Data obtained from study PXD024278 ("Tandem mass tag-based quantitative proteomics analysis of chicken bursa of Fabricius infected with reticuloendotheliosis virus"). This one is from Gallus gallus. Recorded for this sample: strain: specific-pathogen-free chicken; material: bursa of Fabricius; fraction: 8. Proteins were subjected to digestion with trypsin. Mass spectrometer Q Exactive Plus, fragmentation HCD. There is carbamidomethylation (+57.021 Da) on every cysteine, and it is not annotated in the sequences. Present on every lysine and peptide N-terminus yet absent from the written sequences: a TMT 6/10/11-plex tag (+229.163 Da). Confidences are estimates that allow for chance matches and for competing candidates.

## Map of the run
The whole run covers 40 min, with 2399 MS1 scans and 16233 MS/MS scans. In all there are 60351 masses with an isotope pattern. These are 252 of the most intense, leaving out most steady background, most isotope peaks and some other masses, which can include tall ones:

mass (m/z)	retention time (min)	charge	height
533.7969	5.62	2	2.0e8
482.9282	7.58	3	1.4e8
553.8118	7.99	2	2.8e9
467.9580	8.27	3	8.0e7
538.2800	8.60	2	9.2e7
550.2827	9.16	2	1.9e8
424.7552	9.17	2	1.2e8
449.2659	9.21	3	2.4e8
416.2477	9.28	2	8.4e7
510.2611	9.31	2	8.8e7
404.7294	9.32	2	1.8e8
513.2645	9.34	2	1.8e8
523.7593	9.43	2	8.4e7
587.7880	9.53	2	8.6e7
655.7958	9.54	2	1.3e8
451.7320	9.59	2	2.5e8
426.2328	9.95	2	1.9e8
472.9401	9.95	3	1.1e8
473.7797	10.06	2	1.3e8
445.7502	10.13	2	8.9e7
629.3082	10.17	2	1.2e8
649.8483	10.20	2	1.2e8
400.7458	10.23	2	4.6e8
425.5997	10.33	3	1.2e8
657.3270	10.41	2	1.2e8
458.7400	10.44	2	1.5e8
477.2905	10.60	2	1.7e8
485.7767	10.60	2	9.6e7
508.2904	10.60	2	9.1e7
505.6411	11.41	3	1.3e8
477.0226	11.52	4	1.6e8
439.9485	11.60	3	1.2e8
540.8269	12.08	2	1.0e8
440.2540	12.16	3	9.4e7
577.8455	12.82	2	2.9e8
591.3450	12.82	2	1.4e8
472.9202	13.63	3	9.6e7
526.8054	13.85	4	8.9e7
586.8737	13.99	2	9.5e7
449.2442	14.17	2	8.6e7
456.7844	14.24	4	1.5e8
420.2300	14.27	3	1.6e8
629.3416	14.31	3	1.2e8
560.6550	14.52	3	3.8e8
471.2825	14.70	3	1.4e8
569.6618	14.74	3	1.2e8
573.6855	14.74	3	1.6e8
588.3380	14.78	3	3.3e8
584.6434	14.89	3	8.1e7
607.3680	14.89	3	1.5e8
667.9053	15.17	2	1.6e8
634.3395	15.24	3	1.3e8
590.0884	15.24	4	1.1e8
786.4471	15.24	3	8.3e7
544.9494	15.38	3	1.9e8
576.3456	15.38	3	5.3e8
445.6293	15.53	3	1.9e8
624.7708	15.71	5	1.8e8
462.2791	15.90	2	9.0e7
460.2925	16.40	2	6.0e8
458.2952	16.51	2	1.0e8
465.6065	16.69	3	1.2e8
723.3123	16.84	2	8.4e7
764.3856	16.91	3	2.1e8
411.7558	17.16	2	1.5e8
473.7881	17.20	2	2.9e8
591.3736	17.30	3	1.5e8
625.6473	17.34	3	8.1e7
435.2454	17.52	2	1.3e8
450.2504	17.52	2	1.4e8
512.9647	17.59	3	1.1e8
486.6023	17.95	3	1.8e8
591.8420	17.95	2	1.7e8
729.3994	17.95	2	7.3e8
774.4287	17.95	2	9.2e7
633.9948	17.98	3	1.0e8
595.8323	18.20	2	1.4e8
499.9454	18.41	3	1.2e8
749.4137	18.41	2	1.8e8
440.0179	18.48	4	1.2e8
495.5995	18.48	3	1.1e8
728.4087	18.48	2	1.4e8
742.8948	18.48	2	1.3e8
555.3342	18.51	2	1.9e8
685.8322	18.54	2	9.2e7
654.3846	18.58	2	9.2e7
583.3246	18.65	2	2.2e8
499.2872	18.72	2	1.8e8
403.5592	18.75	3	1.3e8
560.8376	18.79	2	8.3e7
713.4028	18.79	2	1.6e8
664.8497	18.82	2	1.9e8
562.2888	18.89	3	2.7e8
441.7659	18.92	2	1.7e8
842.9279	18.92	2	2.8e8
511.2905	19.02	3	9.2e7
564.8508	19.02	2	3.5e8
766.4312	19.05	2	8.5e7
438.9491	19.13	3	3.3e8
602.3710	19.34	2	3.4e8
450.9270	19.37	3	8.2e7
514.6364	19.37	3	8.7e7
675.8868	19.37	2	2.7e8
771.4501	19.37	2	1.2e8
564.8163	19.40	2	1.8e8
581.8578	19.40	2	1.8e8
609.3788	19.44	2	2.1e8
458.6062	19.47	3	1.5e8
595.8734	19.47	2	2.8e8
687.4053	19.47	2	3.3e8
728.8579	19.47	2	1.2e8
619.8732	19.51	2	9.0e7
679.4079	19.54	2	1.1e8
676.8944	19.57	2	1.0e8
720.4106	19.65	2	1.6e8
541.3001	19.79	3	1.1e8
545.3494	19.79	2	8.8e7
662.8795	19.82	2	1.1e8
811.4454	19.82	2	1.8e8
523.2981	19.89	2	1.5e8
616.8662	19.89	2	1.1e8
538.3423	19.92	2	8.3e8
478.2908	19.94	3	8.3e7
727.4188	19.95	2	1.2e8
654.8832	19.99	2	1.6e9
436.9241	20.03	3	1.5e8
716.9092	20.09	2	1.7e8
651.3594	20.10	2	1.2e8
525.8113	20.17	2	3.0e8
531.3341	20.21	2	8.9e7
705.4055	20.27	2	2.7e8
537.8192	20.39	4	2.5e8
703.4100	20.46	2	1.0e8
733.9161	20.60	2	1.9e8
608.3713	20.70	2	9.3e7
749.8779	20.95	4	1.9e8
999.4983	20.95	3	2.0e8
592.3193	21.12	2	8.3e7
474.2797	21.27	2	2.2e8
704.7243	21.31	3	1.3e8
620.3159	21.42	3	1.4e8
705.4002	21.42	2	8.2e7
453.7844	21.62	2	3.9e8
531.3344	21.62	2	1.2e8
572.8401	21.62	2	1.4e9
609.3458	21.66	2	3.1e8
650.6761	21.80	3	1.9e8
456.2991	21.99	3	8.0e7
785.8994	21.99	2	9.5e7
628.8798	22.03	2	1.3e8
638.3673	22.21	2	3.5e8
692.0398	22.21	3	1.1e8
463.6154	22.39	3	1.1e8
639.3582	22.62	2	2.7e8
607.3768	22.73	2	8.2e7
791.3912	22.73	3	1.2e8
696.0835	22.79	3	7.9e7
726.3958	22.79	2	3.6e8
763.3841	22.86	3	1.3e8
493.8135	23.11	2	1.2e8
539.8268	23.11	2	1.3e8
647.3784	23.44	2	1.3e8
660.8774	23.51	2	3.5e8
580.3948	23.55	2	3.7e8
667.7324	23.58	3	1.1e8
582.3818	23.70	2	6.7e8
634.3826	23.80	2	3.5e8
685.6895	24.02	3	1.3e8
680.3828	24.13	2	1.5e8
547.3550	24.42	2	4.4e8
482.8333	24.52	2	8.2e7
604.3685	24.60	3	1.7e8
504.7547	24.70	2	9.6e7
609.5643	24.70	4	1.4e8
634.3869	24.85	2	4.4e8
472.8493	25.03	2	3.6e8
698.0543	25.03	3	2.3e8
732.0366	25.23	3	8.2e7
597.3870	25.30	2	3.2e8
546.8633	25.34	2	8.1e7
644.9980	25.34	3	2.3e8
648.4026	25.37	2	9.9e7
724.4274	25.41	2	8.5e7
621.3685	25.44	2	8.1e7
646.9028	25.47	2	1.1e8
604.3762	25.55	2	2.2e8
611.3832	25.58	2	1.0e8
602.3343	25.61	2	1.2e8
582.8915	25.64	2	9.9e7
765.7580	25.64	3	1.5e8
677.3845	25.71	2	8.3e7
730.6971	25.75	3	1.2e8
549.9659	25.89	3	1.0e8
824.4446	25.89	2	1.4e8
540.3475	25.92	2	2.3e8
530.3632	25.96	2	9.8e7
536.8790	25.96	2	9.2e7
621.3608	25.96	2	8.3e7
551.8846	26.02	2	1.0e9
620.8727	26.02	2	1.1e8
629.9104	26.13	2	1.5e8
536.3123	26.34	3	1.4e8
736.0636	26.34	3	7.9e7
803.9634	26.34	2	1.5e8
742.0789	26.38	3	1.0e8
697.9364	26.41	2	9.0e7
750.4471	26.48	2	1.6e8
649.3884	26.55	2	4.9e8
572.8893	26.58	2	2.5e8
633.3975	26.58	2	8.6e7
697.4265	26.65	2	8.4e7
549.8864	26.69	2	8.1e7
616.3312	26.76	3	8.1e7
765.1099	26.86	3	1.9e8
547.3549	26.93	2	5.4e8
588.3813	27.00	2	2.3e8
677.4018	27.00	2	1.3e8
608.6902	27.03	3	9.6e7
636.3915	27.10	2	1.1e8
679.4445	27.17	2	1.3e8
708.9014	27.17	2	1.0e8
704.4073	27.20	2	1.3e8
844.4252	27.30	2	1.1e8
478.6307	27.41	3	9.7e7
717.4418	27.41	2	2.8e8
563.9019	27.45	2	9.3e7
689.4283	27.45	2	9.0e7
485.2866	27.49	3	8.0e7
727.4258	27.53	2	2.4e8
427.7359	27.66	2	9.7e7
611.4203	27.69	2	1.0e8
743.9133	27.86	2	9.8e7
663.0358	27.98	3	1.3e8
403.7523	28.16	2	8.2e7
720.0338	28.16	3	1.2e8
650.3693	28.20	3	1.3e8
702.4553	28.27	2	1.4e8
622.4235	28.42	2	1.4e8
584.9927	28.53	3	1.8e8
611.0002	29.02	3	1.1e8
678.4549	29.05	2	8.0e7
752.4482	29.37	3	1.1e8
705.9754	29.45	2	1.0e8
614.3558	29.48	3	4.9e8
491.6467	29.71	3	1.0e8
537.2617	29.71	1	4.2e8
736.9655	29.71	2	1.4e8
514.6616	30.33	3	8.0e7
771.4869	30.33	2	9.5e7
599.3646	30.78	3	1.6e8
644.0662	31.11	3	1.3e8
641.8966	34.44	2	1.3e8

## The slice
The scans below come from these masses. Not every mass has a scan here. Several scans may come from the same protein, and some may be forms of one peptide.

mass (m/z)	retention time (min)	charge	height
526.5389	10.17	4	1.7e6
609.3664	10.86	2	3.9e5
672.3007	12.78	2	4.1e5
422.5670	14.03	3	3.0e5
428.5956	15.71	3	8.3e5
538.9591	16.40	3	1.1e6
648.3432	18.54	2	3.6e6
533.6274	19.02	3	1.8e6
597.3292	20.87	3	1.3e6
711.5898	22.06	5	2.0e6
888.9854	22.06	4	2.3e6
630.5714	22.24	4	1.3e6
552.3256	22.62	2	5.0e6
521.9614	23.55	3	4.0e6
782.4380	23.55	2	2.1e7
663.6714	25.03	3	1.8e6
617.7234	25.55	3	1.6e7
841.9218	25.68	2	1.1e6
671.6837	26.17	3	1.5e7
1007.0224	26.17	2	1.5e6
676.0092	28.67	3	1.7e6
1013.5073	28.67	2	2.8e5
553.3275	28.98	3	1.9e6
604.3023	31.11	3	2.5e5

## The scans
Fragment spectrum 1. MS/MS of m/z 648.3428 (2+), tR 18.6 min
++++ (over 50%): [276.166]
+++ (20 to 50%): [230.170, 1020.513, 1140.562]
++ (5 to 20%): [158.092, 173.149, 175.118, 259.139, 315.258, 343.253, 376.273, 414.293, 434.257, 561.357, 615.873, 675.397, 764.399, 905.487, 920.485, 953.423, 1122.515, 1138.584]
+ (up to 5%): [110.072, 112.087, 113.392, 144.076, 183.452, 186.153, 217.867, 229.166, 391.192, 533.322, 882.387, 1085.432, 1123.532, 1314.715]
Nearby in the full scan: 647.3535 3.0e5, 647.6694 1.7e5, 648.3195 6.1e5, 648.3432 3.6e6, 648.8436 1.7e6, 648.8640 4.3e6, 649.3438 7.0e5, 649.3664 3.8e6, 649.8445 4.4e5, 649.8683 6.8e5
Matched peaks: y(2) = 276.166, intact tag = 230.170, b(7) = 1020.513, b(2) = 414.293, y(1) = 175.118, a(1) = 315.258, b(1) = 343.253, y(8) = 953.423, b(4) = 675.397, y(1)-NH3 = 158.092, b(6) = 905.487, y(2)-NH3 = 259.139, b(3) = 561.357, y(7) = 882.387, imm(R-NH3) = 112.087, y(3) = 391.192
First choice: IAFNTEDTR
Probability: 0.99

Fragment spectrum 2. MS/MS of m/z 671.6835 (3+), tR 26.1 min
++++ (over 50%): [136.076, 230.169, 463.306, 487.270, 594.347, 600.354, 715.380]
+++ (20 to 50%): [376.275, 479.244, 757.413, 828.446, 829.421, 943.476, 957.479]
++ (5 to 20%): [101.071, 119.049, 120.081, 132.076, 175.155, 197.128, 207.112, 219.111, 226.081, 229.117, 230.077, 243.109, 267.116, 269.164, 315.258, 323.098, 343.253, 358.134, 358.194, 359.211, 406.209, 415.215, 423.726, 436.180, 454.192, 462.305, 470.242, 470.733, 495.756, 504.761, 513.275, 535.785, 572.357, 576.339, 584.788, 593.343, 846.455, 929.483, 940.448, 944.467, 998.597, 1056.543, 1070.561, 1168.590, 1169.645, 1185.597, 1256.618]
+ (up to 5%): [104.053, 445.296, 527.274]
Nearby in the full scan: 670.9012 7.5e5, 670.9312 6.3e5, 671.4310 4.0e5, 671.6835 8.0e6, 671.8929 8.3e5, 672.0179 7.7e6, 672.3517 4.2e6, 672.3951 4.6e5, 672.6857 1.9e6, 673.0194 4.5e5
Matched peaks: y(2) = 463.306, y(3) = 594.347, b(4) = 715.380, b(2) = 487.270, imm(Y) = 136.076, b(3) = 600.354, intact tag = 230.169, b(6) = 957.479, y(1) = 376.275, y(4) = 757.413, b(5) = 829.421, y(6) = 943.476, y(5) = 828.446, b(8) = 1185.597, b(9) = 1256.618, DN internal = 230.077, LD internal = 229.117, a(6) = 929.483, b(1) = 359.211, imm(Q) = 101.071, y(5)-NH3++ = 406.209, b(7) = 1070.561, a(3) = 572.357, b(2)-NH3 = 470.242, b(6)-NH3 = 940.448, DNQ internal = 358.134, NQ internal = 243.109, y(3)-H2O = 576.339, imm(M) = 104.053, y(2)-H2O = 445.296
First choice: EQLDNQLDAYMSK
Probability: 0.99

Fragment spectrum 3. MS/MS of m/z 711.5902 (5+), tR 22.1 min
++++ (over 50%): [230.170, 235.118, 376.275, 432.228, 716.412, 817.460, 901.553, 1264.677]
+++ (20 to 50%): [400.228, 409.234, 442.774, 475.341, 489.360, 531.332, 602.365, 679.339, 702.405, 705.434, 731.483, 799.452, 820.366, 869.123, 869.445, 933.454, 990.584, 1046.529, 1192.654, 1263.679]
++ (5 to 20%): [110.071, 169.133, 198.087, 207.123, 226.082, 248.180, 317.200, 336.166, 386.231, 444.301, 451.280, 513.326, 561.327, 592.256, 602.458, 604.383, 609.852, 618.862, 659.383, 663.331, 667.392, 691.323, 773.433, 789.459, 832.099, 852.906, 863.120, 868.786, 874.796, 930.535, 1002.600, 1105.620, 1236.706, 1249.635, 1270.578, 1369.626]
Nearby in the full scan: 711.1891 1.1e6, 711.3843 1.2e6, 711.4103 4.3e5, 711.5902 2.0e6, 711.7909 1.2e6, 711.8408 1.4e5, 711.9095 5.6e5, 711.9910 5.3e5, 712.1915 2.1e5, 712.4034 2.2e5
Matched peaks: y(6) = 901.553, y(1) = 376.275, b(6) = 817.460, intact tag = 230.170, b(5) = 716.412, PH internal = 235.118, b(6)-H2O = 799.452, b(4) = 602.365, y(4) = 705.434, b(3) = 531.332, y(2) = 475.341, y(7) = 1002.600, imm(H) = 110.071, PH-CO internal = 207.123, y(19)+++ = 874.796, y(9)-H2O++ = 609.852, y(9)++ = 618.862, y(18)+++ = 832.099, y(3) = 604.383, b(3)-H2O = 513.326, PHT internal = 336.166, b(2) = 444.301, y(9) = 1236.706, b(7) = 930.535, y(8)-H2O++ = 561.327, a(6) = 789.459, y(10)-H2O++ = 659.383, y(6)++ = 451.280
First choice: TLSANTIQNEEENAKDVPHTPVTEVK at M+2
Probability: 0.98

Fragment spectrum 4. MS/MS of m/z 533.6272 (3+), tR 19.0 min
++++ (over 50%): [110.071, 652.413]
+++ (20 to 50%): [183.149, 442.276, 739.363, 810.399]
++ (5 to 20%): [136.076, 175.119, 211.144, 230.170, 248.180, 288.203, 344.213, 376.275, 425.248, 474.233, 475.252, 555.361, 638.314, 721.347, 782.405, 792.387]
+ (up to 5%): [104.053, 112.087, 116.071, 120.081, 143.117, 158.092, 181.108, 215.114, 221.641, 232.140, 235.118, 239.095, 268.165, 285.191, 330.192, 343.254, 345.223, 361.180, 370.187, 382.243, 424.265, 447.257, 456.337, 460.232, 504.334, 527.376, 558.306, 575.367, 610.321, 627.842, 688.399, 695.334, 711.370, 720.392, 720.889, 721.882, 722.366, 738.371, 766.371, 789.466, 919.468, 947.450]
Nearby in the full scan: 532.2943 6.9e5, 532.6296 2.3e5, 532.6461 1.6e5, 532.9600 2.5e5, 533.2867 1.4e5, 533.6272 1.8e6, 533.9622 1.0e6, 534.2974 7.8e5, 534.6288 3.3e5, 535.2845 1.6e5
Matched peaks: imm(H) = 110.071, y(6) = 652.413, y(4) = 442.276, b(5) = 810.399, b(4) = 739.363, PL-CO internal = 183.149, intact tag = 230.170, y(1) = 175.119, b(2) = 475.252, b(3) = 638.314, PL internal = 211.144, b(4)-H2O = 721.347, y(4)-NH3 = 425.248, imm(Y) = 136.076, a(5) = 782.405, b(5)-H2O = 792.387, y(5) = 555.361, b(1) = 344.213, b(6)++ = 474.233, y(4)++ = 221.641, a(3) = 610.321, a(2) = 447.257, y(1)-NH3 = 158.092, y(2) = 232.140, imm(R-NH3) = 112.087, a(4) = 711.370, b(6) = 947.450, a(6) = 919.468, y(7) = 789.466, y(3) = 345.223, HP internal = 235.118, y(4)-H2O = 424.265, PIG internal = 268.165, y(2)-NH3 = 215.114, imm(M) = 104.053
First choice: NMYTAHPLPIGR
Probability: 0.99

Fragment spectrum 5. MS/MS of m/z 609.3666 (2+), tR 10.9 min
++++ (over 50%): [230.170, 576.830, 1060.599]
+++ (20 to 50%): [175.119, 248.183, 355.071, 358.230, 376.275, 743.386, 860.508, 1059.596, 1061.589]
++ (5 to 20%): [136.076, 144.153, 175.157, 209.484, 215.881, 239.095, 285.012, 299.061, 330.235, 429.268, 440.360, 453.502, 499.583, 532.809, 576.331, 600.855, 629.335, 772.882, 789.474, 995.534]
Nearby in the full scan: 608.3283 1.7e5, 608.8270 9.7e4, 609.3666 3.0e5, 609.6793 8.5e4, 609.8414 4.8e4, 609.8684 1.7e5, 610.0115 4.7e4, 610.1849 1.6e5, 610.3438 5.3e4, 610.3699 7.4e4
Matched peaks: intact tag = 230.170, y(1) = 376.275, b(1) = 358.230, y(6) = 860.508, b(5) = 743.386, y(5) = 789.474, a(1) = 330.235, b(2) = 429.268, b(4) = 629.335, parent-NH3++ = 600.855
First choice: QAAENVK
Probability: 0.65
Not ruled out: another sequence or form (confidence 0.35)

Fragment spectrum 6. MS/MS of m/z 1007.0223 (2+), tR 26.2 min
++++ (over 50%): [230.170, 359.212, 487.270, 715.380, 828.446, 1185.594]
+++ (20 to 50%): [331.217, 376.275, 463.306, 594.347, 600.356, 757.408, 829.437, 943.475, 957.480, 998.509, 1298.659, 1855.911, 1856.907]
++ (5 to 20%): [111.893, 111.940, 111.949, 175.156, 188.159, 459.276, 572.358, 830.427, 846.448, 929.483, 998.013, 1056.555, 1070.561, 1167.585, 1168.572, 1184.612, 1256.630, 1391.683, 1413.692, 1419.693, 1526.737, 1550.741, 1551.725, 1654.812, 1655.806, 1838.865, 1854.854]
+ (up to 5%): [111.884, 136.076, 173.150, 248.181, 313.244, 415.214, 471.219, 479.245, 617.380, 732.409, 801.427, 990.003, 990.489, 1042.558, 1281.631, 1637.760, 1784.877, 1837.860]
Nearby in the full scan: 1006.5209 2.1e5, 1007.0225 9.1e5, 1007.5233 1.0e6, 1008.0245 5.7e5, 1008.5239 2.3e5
The same neutral mass as scan 2, at another charge and at about the same time. The peaks in common include that scan's b(8), b(9), y(1), y(2), y(3), y(4), y(5) and y(6).
Matched peaks: intact tag = 230.170, b(4) = 715.380, y(5) = 828.446, b(2) = 487.270, b(8) = 1185.594, b(1) = 359.212, parent-NH3++ = 998.509, y(2) = 463.306, y(3) = 594.347, y(1) = 376.275, b(6) = 957.480, y(6) = 943.475, y(9) = 1298.659, y(4) = 757.408, b(3) = 600.356, a(1) = 331.217, b(9) = 1256.630, y(7) = 1056.555, b(7) = 1070.561, y(10) = 1413.692, b(10) = 1419.693, a(3) = 572.358, parent-H2O++ = 998.013, a(2) = 459.276, a(6) = 929.483, y(8) = 1184.612, b(8)-NH3 = 1168.572, b(8)-H2O = 1167.585, b(11) = 1550.741, y(12) 13C = 1655.806, y(12) = 1654.812, b(12) = 1637.760, imm(Y) = 136.076, QLDN internal = 471.219, y(9)-NH3 = 1281.631
First choice: EQLDNQLDAYMSK
Probability: 0.99

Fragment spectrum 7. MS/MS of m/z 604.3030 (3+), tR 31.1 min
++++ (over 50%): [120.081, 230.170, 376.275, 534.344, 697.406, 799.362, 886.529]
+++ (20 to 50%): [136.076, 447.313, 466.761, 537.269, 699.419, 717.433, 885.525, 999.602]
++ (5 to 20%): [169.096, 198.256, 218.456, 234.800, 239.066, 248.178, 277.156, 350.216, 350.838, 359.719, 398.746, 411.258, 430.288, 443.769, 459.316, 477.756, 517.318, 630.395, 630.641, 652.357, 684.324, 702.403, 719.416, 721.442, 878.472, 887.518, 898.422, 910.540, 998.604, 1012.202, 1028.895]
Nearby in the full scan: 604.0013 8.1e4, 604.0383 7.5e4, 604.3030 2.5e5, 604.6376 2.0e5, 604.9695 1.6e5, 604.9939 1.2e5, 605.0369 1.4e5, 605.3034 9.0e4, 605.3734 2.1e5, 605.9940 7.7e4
Matched peaks: y(1) = 376.275, b(4) = 799.362, imm(F) = 120.081, intact tag = 230.170, b(2) = 537.269, b(5) = 898.422, y(3) = 652.357, b(3) = 684.324
First choice: FCFDVFNEM[Oxidation]K
Probability: 0.95
Probable second peptide in the scan: SLSLSPALIYSAK/3 at m/z 603.37, with b(2) = 430.288, y(2) = 447.313, b(3) = 517.318, y(3) = 534.344, y(4) = 697.406, b(5) = 717.433, b(7) = 885.525, b(8) = 998.604

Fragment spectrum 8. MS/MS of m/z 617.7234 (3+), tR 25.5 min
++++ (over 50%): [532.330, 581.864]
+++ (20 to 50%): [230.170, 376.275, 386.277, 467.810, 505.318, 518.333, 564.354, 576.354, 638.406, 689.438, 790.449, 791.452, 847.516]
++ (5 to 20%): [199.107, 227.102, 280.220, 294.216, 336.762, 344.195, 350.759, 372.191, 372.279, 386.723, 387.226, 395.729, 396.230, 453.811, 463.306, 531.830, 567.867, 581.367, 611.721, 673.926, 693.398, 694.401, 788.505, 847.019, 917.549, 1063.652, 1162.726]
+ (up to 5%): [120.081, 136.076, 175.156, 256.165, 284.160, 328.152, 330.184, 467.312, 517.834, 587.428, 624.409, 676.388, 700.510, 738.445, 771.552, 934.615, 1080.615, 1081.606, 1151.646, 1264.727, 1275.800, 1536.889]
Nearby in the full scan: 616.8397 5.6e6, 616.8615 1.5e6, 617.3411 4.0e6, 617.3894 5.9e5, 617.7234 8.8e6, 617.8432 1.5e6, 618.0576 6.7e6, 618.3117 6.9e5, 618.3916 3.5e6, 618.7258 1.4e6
Matched peaks: b(5)++ = 532.330, b(6)++ = 581.864, y(3) = 576.354, intact tag = 230.170, y(1) = 376.275, b(3)++ = 386.277, y(4) = 689.438, b(4)++ = 467.810, y(2) = 505.318, b(7)++ = 638.406, b(2)++ = 350.759, y(5) = 788.505, b(5) = 1063.652, b(8)++ = 673.926, b(1)++ = 294.216, y(6) = 917.549, b(6) = 1162.726, parent-H2O+++ = 611.721, b(3) = 771.552, y(7) = 1080.615, b(1) = 587.428, b(9)++ = 738.445, b(2) = 700.510, y(8) = 1151.646, b(4) = 934.615, imm(Y) = 136.076, y(9) = 1264.727, b(7) = 1275.800
First choice: KLAYEVLAEK
Probability: 0.99

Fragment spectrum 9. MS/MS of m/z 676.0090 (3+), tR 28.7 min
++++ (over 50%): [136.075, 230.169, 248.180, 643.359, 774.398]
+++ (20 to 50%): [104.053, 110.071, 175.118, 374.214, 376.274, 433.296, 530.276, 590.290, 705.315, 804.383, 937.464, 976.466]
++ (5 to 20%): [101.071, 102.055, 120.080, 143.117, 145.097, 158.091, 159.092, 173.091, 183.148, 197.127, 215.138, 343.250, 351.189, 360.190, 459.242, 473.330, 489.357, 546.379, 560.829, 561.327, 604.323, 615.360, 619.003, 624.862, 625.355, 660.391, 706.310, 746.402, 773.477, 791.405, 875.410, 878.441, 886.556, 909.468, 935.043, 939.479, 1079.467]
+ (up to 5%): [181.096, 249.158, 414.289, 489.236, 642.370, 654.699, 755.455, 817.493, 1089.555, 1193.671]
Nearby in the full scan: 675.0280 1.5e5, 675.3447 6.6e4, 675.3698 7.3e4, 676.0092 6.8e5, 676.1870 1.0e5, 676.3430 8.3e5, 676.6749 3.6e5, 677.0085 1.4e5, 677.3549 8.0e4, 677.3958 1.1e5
Matched peaks: b(5) = 774.398, imm(Y) = 136.075, b(4) = 643.359, intact tag = 230.169, b(6) = 937.464, y(9) = 976.466, y(6) = 705.315, y(1) = 175.118, y(3) = 374.214, y(7) = 804.383, y(5) = 590.290, b(3) = 530.276, imm(M) = 104.053, TA-CO internal = 145.097, a(5) = 746.402, IT-H2O internal = 197.127, imm(Q) = 101.071, a(6) = 909.468, b(4)-H2O = 625.355, b(2) = 459.242, IT internal = 215.138, TA internal = 173.091, y(1)-NH3 = 158.091, y(4) = 489.236, y(10) = 1089.555
First choice: DNALMYITAVDTDQAR
Probability: 0.99

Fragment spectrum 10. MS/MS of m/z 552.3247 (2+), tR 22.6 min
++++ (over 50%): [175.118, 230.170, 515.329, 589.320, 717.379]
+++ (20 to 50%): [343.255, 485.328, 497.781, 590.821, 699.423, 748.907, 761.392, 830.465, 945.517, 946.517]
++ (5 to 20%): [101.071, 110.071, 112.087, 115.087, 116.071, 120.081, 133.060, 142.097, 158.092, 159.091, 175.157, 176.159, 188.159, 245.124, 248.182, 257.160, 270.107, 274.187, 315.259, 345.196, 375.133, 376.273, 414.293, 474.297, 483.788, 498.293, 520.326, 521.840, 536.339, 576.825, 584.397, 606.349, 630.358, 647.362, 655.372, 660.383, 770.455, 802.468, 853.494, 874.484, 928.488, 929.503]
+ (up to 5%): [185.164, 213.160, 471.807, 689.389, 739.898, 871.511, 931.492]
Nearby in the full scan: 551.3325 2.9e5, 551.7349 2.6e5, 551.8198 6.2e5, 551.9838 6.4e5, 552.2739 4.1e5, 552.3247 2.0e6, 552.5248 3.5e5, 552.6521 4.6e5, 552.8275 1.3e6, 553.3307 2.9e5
Matched peaks: y(1) = 175.118, b(3) = 589.320, b(4) = 717.379, y(4) = 515.329, intact tag = 230.170, b(5) = 830.465, b(1) = 343.255, y(6) = 761.392, y(1)-NH3 = 158.092, y(2)-NH3 = 257.160, b(2) = 474.297, a(1) = 315.259, imm(R-NH3) = 112.087, imm(Q) = 101.071, a(5) = 802.468, y(2) = 274.187, MDQ internal = 375.133, y(5) = 630.358, a(4) = 689.389, IV internal = 213.160, IV-CO internal = 185.164
First choice: LMDQIVR
Probability: 0.99

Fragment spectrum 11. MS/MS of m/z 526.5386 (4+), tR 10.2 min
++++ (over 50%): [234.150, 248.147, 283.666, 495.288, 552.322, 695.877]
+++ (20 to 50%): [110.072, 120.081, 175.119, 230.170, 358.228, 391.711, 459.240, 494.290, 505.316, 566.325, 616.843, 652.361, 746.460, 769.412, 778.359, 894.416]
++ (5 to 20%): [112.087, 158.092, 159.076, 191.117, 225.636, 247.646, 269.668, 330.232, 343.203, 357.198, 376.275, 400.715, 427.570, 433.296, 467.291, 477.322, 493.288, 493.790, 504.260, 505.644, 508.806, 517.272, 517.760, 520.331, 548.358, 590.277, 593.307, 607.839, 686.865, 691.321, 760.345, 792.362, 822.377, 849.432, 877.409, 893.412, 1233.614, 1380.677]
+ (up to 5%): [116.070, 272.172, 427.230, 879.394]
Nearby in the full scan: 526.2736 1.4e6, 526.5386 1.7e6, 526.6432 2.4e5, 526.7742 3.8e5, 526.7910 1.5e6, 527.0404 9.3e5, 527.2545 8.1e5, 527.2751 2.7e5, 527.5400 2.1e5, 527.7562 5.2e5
Matched peaks: b(2)++ = 248.147, y(12)++ = 695.877, b(2) = 495.288, b(3)++ = 283.666, y(9)++ = 552.322, imm(F) = 120.081, y(11)++ = 652.361, b(1) = 358.228, y(10)++ = 616.843, imm(H) = 110.072, intact tag = 230.170, y(13)++ = 769.412, b(3) = 566.325, b(5)-H2O++ = 391.711, y(5) = 746.460, b(4)++ = 357.198, b(5)++ = 400.715, y(1) = 376.275, y(8)++ = 508.806, a(2) = 467.291, y(12)-H2O++ = 686.865, y(10)-H2O++ = 607.839, y(3) = 548.358, SA internal = 159.076, y(2) = 477.322, a(1) = 330.232, imm(R-NH3) = 112.087, b(6)-H2O++ = 427.230
First choice: QHAFSAESGGRPTATK
Probability: 0.99

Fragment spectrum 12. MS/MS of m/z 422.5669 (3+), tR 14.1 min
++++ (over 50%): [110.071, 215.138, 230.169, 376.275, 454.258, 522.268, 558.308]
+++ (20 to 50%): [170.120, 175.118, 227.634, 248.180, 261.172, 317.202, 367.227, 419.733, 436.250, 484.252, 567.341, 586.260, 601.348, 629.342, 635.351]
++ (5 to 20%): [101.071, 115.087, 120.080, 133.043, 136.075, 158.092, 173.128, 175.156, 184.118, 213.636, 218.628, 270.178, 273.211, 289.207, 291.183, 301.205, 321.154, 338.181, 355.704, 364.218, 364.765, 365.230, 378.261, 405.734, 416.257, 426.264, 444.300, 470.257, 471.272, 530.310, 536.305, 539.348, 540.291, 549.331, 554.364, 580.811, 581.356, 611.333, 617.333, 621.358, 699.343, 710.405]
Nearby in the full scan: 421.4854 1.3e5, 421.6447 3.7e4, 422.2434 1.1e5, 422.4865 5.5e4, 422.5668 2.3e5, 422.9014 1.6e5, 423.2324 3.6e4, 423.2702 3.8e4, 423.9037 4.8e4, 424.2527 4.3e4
Matched peaks: intact tag = 230.169, imm(H) = 110.071, b(2) = 454.258, y(4)-CH4SO = 522.268, y(5)-CH4SO = 635.351, y(1) = 175.118, b(1) = 367.227, b(3) = 567.341, b(2)-H2O = 436.250, b(2)++ = 227.634, y(4) = 586.260, imm(Y) = 136.075, b(1)++ = 184.118, y(5) = 699.343, b(2)-H2O++ = 218.628, a(3) = 539.348, y(2) = 338.181, a(2) = 426.264, b(3)-H2O = 549.331, y(2)-NH3 = 321.154, y(1)-NH3 = 158.092
First choice: HSLLTM[Oxidation]YR
Probability: 0.99

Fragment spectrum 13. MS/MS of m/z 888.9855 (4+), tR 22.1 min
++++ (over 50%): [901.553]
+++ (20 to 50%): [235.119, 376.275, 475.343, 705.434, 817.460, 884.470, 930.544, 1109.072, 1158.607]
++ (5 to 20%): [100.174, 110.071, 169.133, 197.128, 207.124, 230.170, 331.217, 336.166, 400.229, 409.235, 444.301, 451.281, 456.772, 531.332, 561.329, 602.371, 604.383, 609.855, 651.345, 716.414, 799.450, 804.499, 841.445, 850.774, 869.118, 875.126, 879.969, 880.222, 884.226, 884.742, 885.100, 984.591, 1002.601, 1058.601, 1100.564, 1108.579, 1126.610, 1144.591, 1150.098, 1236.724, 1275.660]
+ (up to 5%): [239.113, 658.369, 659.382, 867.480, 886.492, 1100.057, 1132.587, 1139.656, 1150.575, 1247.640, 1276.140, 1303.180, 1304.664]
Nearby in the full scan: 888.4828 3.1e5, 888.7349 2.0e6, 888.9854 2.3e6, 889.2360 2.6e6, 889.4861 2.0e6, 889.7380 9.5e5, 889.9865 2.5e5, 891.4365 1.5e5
Matched peaks: y(6) = 901.553, b(16)++ = 1109.072, parent-H2O++++ 13C = 884.470, y(4) = 705.434, b(17)++ = 1158.607, PH internal = 235.119, b(6) = 817.460, y(1) = 376.275, b(7) = 930.544, y(2) = 475.343, parent-H2O++++ = 884.226, b(5) = 716.414, intact tag = 230.170, b(19)+++ = 850.774, PH-CO internal = 207.124, y(7) = 1002.601, y(3) = 604.383, y(5) = 804.499, VP-CO internal = 169.133, b(16)-NH3++ = 1100.564, b(4) = 602.371, y(6)++ = 451.281, b(6)-H2O = 799.450, b(8) = 1058.601, y(8)-H2O++ = 561.329, b(19)++ = 1275.660, VP internal = 197.128, PHT internal = 336.166, b(2) = 444.301, imm(H) = 110.071, b(1) = 331.217, y(9)-H2O++ = 609.855, b(3) = 531.332, y(7)-H2O = 984.591, b(17)-NH3++ = 1150.098, y(8) = 1139.656, y(19)-NH3++ = 1303.180, NAKD internal = 658.369, y(10)-H2O++ = 659.382, HT internal = 239.113, b(16)-H2O++ = 1100.057
First choice: TLSANTIQNEEENAKDVPHTPVTEVK at M+1
Probability: 0.99

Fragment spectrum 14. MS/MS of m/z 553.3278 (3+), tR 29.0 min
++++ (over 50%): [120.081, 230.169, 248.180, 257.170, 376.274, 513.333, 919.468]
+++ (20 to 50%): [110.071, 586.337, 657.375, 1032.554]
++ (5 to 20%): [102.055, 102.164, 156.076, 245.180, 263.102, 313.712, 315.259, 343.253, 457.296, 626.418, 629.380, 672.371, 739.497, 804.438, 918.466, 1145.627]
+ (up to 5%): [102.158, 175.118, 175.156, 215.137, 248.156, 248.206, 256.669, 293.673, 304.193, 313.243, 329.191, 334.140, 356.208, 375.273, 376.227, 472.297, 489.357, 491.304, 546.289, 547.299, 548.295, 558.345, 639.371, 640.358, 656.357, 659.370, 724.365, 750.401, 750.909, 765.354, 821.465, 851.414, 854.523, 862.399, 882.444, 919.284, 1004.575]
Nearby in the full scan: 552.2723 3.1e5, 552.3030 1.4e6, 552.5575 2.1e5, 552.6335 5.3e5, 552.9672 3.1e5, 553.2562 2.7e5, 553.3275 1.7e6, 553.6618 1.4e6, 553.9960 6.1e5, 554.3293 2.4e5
Matched peaks: b(6) = 919.468, y(1) = 376.274, y(2) = 513.333, y(2)++ = 257.170, imm(F) = 120.081, intact tag = 230.169, imm(H) = 110.071, b(4) = 657.375, b(3) = 586.337, b(7) = 1032.554, y(3) = 626.418, FD internal = 263.102, y(3)++ = 313.712, b(2) = 457.296, b(1) = 343.253, b(5) = 804.438, a(1) = 315.259, b(8) = 1145.627, imm(E) = 102.055, y(4) = 739.497, a(4) = 629.380, y(5) = 854.523, a(3) = 558.345, AFD internal = 334.140
First choice: INEAFDLLHK
Probability: 0.99

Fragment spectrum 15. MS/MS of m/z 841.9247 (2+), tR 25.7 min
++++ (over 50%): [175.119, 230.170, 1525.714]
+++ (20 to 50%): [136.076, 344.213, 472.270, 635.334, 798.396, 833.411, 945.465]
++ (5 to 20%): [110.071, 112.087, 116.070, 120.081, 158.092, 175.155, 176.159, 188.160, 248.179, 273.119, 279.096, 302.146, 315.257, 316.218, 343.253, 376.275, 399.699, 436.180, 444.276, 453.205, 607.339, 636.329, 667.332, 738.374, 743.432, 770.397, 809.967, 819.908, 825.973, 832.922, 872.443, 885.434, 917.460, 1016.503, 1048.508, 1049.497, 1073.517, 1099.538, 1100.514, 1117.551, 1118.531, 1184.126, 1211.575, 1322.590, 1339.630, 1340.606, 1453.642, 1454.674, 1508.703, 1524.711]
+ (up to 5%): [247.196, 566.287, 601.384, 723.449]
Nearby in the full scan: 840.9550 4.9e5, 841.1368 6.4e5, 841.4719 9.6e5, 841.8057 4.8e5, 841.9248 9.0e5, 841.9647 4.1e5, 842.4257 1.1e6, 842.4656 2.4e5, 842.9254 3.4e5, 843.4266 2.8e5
Matched peaks: y(1) = 175.119, intact tag = 230.170, b(1) = 344.213, b(2) = 472.270, b(4) = 798.396, imm(Y) = 136.076, b(3) = 635.334, b(5) = 945.465, parent-NH3++ = 833.411, imm(F) = 120.081, b(6) = 1016.503, b(7) = 1117.551, a(2) = 444.276, y(9) = 1211.575, a(3) = 607.339, y(1)-NH3 = 158.092, y(8) = 1048.508, y(10) = 1339.630, a(1) = 316.218, b(7)-H2O = 1099.538, y(6) = 738.374, y(2)-NH3 = 273.119, parent-H2O++ = 832.922, imm(R-NH3) = 112.087, a(4) = 770.397, y(3)-NH3 = 436.180, b(7)-NH3 = 1100.514, y(3) = 453.205, YD internal = 279.096, y(4) = 566.287
First choice: NQYYFATLYDR
Probability: 0.99

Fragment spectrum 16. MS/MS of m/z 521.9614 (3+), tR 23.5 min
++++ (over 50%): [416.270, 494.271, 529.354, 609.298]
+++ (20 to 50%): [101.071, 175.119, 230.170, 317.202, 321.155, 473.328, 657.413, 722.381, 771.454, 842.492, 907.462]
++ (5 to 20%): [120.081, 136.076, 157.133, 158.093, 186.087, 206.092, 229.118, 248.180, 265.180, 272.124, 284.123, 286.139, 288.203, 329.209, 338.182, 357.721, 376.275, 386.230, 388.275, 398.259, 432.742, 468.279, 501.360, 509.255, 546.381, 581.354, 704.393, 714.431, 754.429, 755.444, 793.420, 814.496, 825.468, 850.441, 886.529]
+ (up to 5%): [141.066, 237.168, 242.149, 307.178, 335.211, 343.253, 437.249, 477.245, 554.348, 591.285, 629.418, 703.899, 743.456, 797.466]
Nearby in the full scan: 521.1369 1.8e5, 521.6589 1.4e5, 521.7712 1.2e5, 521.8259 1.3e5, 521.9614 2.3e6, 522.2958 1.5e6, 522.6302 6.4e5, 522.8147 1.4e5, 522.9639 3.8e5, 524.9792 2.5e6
Matched peaks: b(2) = 416.270, y(4) = 494.271, b(3) = 529.354, y(5) = 609.298, y(1) = 175.119, b(6) = 771.454, y(9) = 907.462, y(6) = 722.381, imm(Q) = 101.071, b(1) = 317.202, intact tag = 230.170, y(2)-NH3 = 321.155, b(4) = 657.413, b(7) = 842.492, a(2) = 388.275, imm(Y) = 136.076, b(6)-NH3 = 754.429, y(2) = 338.182, y(8) = 850.441, a(7) = 814.496, a(3) = 501.360, QG internal = 186.087, b(7)-NH3 = 825.468, y(7) = 793.420, y(1)-NH3 = 158.093, b(5) = 714.431, y(10)-H2O++ = 509.255, DGV internal = 272.124, LD internal = 229.118, b(2)-H2O = 398.259, LDG internal = 286.139, a(4) = 629.418, y(4)-NH3 = 477.245, y(5)-H2O = 591.285, LQ internal = 242.149, y(3) = 437.249, a(6) = 743.456
First choice: SVLQGGALDGVYR
Probability: 0.99

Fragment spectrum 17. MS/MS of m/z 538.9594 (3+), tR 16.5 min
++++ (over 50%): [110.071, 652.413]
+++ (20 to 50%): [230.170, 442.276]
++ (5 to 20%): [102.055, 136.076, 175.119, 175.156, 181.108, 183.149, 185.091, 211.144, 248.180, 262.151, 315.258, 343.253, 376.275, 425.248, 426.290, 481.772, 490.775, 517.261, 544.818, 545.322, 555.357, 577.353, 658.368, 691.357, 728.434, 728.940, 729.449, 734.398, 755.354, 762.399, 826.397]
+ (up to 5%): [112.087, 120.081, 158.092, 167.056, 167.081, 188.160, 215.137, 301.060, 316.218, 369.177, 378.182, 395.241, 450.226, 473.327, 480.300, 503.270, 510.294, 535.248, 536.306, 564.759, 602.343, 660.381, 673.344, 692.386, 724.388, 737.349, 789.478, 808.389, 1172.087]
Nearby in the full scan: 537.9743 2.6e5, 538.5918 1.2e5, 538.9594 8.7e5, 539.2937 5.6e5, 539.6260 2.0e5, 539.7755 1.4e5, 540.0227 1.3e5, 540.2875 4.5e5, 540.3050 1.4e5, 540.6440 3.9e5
Against scan 4, the neutral mass is about 16.00 Da heavier. Recurring here: that scan's y(1), y(4), y(5), y(6) and y(7). Moved by the same mass: that scan's b(4) to 755.354, b(5) to 826.397.
Matched peaks: imm(H) = 110.071, y(6) = 652.413, intact tag = 230.170, y(4) = 442.276, PL-CO internal = 183.149, y(1) = 175.119, b(5)-CH4SO = 762.399, imm(Y) = 136.076, b(4)-CH4SO = 691.357, b(5) = 826.397, b(4) = 755.354, y(5) = 555.357, PL internal = 211.144, y(4)-NH3 = 425.248, b(4)-H2O = 737.349, imm(R-NH3) = 112.087, a(1) = 316.218, y(7)++ = 395.241, y(1)-NH3 = 158.092, y(7) = 789.478, b(5)-H2O = 808.389
First choice: NM[Oxidation]YTAHPLPIGR
Probability: 0.99

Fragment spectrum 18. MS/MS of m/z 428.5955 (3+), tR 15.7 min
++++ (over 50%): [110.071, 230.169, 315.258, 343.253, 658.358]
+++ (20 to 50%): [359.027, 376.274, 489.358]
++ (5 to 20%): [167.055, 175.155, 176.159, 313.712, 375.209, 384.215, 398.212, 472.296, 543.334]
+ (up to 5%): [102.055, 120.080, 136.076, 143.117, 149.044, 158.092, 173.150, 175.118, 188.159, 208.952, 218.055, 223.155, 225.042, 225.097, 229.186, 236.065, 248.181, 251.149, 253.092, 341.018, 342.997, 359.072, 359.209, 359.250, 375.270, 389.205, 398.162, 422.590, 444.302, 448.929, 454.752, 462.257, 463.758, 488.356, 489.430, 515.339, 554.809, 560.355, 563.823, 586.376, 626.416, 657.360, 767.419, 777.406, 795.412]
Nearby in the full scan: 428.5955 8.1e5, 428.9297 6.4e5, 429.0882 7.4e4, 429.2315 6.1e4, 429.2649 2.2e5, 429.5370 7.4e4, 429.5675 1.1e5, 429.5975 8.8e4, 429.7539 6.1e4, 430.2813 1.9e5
Matched peaks: b(1) = 343.253, intact tag = 230.169, imm(H) = 110.071, a(1) = 315.258, b(4) = 658.358, y(1) = 376.274, y(2) = 489.358, b(5)++ = 398.212, b(2) = 472.296, y(3)++ = 313.712, b(3) = 543.334, parent-H2O+++ = 422.590, b(5)-H2O++ = 389.205, HL-CO internal = 223.155, b(5) = 795.412, HL internal = 251.149, y(6)-H2O++ = 462.257, y(3) = 626.416, imm(E) = 102.055, b(5)-H2O = 777.406, DH internal = 253.092, a(3) = 515.339, DH-CO internal = 225.097, a(5) = 767.419, a(2) = 444.302, b(6)++ = 454.752, y(1)-NH3 = 359.250
First choice: IEADHLK
Probability: 0.98

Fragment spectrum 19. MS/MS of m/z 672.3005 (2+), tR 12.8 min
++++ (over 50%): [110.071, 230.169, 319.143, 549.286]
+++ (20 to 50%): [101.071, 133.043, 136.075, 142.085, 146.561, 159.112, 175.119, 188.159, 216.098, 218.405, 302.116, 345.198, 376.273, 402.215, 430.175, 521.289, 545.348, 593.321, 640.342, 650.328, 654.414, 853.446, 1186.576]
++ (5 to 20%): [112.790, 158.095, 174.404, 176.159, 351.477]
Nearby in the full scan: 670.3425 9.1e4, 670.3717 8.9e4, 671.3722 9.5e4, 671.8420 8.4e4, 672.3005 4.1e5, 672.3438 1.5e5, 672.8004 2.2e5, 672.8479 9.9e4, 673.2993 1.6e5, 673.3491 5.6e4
Matched peaks: none made
First choice: no confident match

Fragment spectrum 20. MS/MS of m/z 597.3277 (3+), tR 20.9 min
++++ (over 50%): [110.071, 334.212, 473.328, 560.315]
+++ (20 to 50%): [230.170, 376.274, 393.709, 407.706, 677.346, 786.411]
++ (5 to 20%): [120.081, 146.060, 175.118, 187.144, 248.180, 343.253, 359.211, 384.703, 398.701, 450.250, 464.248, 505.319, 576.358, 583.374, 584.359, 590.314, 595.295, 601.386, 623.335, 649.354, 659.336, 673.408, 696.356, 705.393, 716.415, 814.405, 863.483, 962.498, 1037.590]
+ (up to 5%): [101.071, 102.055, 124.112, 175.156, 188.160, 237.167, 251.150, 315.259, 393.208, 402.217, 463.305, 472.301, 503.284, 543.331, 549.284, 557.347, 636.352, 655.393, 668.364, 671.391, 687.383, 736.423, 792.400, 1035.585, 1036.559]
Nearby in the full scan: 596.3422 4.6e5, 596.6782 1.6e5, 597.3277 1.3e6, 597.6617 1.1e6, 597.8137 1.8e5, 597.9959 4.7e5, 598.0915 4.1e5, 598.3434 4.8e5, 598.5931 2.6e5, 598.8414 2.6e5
Matched peaks: imm(H) = 110.071, y(2) = 473.328, a(5) = 786.411, b(5)++ = 407.706, b(4) = 677.346, intact tag = 230.170, y(1) = 376.274, b(5)-H2O++ = 398.701, y(3)-NH3 = 584.359, b(5) = 814.405, y(5) = 863.483, y(4) = 716.415, imm(F) = 120.081, b(8)++ = 595.295, b(3) = 590.314, b(6)++ = 464.248, a(4) = 649.354, y(3) = 601.386, b(1) = 343.253, y(3)-H2O = 583.374, a(1) = 315.259, b(2) = 503.284, y(2)++ = 237.167, imm(Q) = 101.071, HL internal = 251.150
First choice: LCSSHLFDQPK
Probability: 0.99

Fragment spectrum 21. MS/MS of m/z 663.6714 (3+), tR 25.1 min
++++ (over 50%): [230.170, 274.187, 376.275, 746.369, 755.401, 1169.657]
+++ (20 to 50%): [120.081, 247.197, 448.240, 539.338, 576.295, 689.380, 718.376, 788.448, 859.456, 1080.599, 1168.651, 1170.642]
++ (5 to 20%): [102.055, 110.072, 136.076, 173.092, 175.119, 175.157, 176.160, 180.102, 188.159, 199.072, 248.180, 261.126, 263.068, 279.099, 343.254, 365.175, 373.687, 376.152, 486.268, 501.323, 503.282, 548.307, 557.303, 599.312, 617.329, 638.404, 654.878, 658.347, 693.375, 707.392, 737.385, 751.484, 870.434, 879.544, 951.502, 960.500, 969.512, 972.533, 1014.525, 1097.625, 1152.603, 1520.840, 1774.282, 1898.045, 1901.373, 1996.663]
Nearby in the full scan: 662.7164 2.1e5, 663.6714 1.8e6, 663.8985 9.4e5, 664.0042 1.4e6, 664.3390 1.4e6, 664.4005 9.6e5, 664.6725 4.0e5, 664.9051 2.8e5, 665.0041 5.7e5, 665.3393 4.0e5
Matched peaks: y(2) = 274.187, y(7) = 755.401, b(4) = 746.369, intact tag = 230.170, b(5) = 859.456, a(4) = 718.376, b(6) = 972.533, y(4) = 486.268, b(1) = 343.254, b(3) = 617.329, y(8) = 870.434, b(2) = 503.282, y(1) = 175.119, y(7)-H2O = 737.385, y(6) = 658.347, LM[Oxidation]D internal = 376.152, b(3)-H2O = 599.312, y(5) = 557.303, imm(E) = 102.055
First choice: ICNEILM[Oxidation]DPTAPDVR
Probability: 0.99

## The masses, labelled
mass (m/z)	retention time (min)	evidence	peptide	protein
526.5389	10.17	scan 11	QHAFSAESGGRPTATK	ITGA2
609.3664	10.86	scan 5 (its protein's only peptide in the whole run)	QAAENVK (uncertain)	LYPLA1, if the peptide is right (rests on one peptide)
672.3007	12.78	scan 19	unassigned	-
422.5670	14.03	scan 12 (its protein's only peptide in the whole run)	HSLLTM[Oxidation]YR	CSTF1 (rests on one peptide)
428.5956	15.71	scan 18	IEADHLK	CASC4
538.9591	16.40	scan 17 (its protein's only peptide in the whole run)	NM[Oxidation]YTAHPLPIGR	AGO4 (rests on one peptide)
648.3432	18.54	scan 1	IAFNTEDTR	SERPINB14B
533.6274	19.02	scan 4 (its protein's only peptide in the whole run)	NMYTAHPLPIGR	AGO4 (rests on one peptide)
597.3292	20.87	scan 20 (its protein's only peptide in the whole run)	LCSSHLFDQPK	AKTIP (rests on one peptide)
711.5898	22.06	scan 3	TLSANTIQNEEENAKDVPHTPVTEVK at M+2	NCAPG
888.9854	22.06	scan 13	TLSANTIQNEEENAKDVPHTPVTEVK at M+1	NCAPG
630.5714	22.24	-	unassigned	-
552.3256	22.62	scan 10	LMDQIVR	CASC4
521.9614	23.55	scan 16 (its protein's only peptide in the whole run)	SVLQGGALDGVYR	CA2 (rests on one peptide)
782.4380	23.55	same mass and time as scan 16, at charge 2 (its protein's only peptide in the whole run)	SVLQGGALDGVYR	CA2 (rests on one peptide)
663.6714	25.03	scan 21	ICNEILM[Oxidation]DPTAPDVR	NCAPG
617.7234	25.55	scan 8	KLAYEVLAEK	NCAPG
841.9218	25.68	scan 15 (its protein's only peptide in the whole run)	NQYYFATLYDR	K123 (rests on one peptide)
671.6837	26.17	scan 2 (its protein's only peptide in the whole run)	EQLDNQLDAYMSK	CHTOP (rests on one peptide)
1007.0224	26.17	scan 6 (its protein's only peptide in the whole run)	EQLDNQLDAYMSK	CHTOP (rests on one peptide)
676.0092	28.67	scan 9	DNALMYITAVDTDQAR	ITGA2
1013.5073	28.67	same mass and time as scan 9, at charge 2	DNALMYITAVDTDQAR	ITGA2
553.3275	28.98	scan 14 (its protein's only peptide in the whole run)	INEAFDLLHK	S-(hydroxymethyl)glutathione dehydrogenase (Q5ZK81) (rests on one peptide)
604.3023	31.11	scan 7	FCFDVFNEM[Oxidation]K	SERPINB14B

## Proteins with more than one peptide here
- Scans 1 and 7: 2 peptides of Ovalbumin-related protein Y (SERPINB14B, P01014). These scans cover residues 11-20 and 187-195 of its 388 residues.
- Scans 3, 8, 13 and 21: 3 peptides of Non-SMC condensin I complex subunit G (NCAPG, A0A1D5PE93). These scans cover residues 228-237, 840-854 and 929-954 of its 1038 residues.
- Scans 9 and 11: 2 peptides of Integrin alpha-2 (ITGA2, A0A8V0YFV5). These scans cover residues 253-268 and 991-1006 of its 1175 residues.
- Scans 10 and 18: 2 peptides of Protein GOLM2 (CASC4, A0A1D5PFD3). These scans cover residues 183-189 and 339-345 of its 439 residues.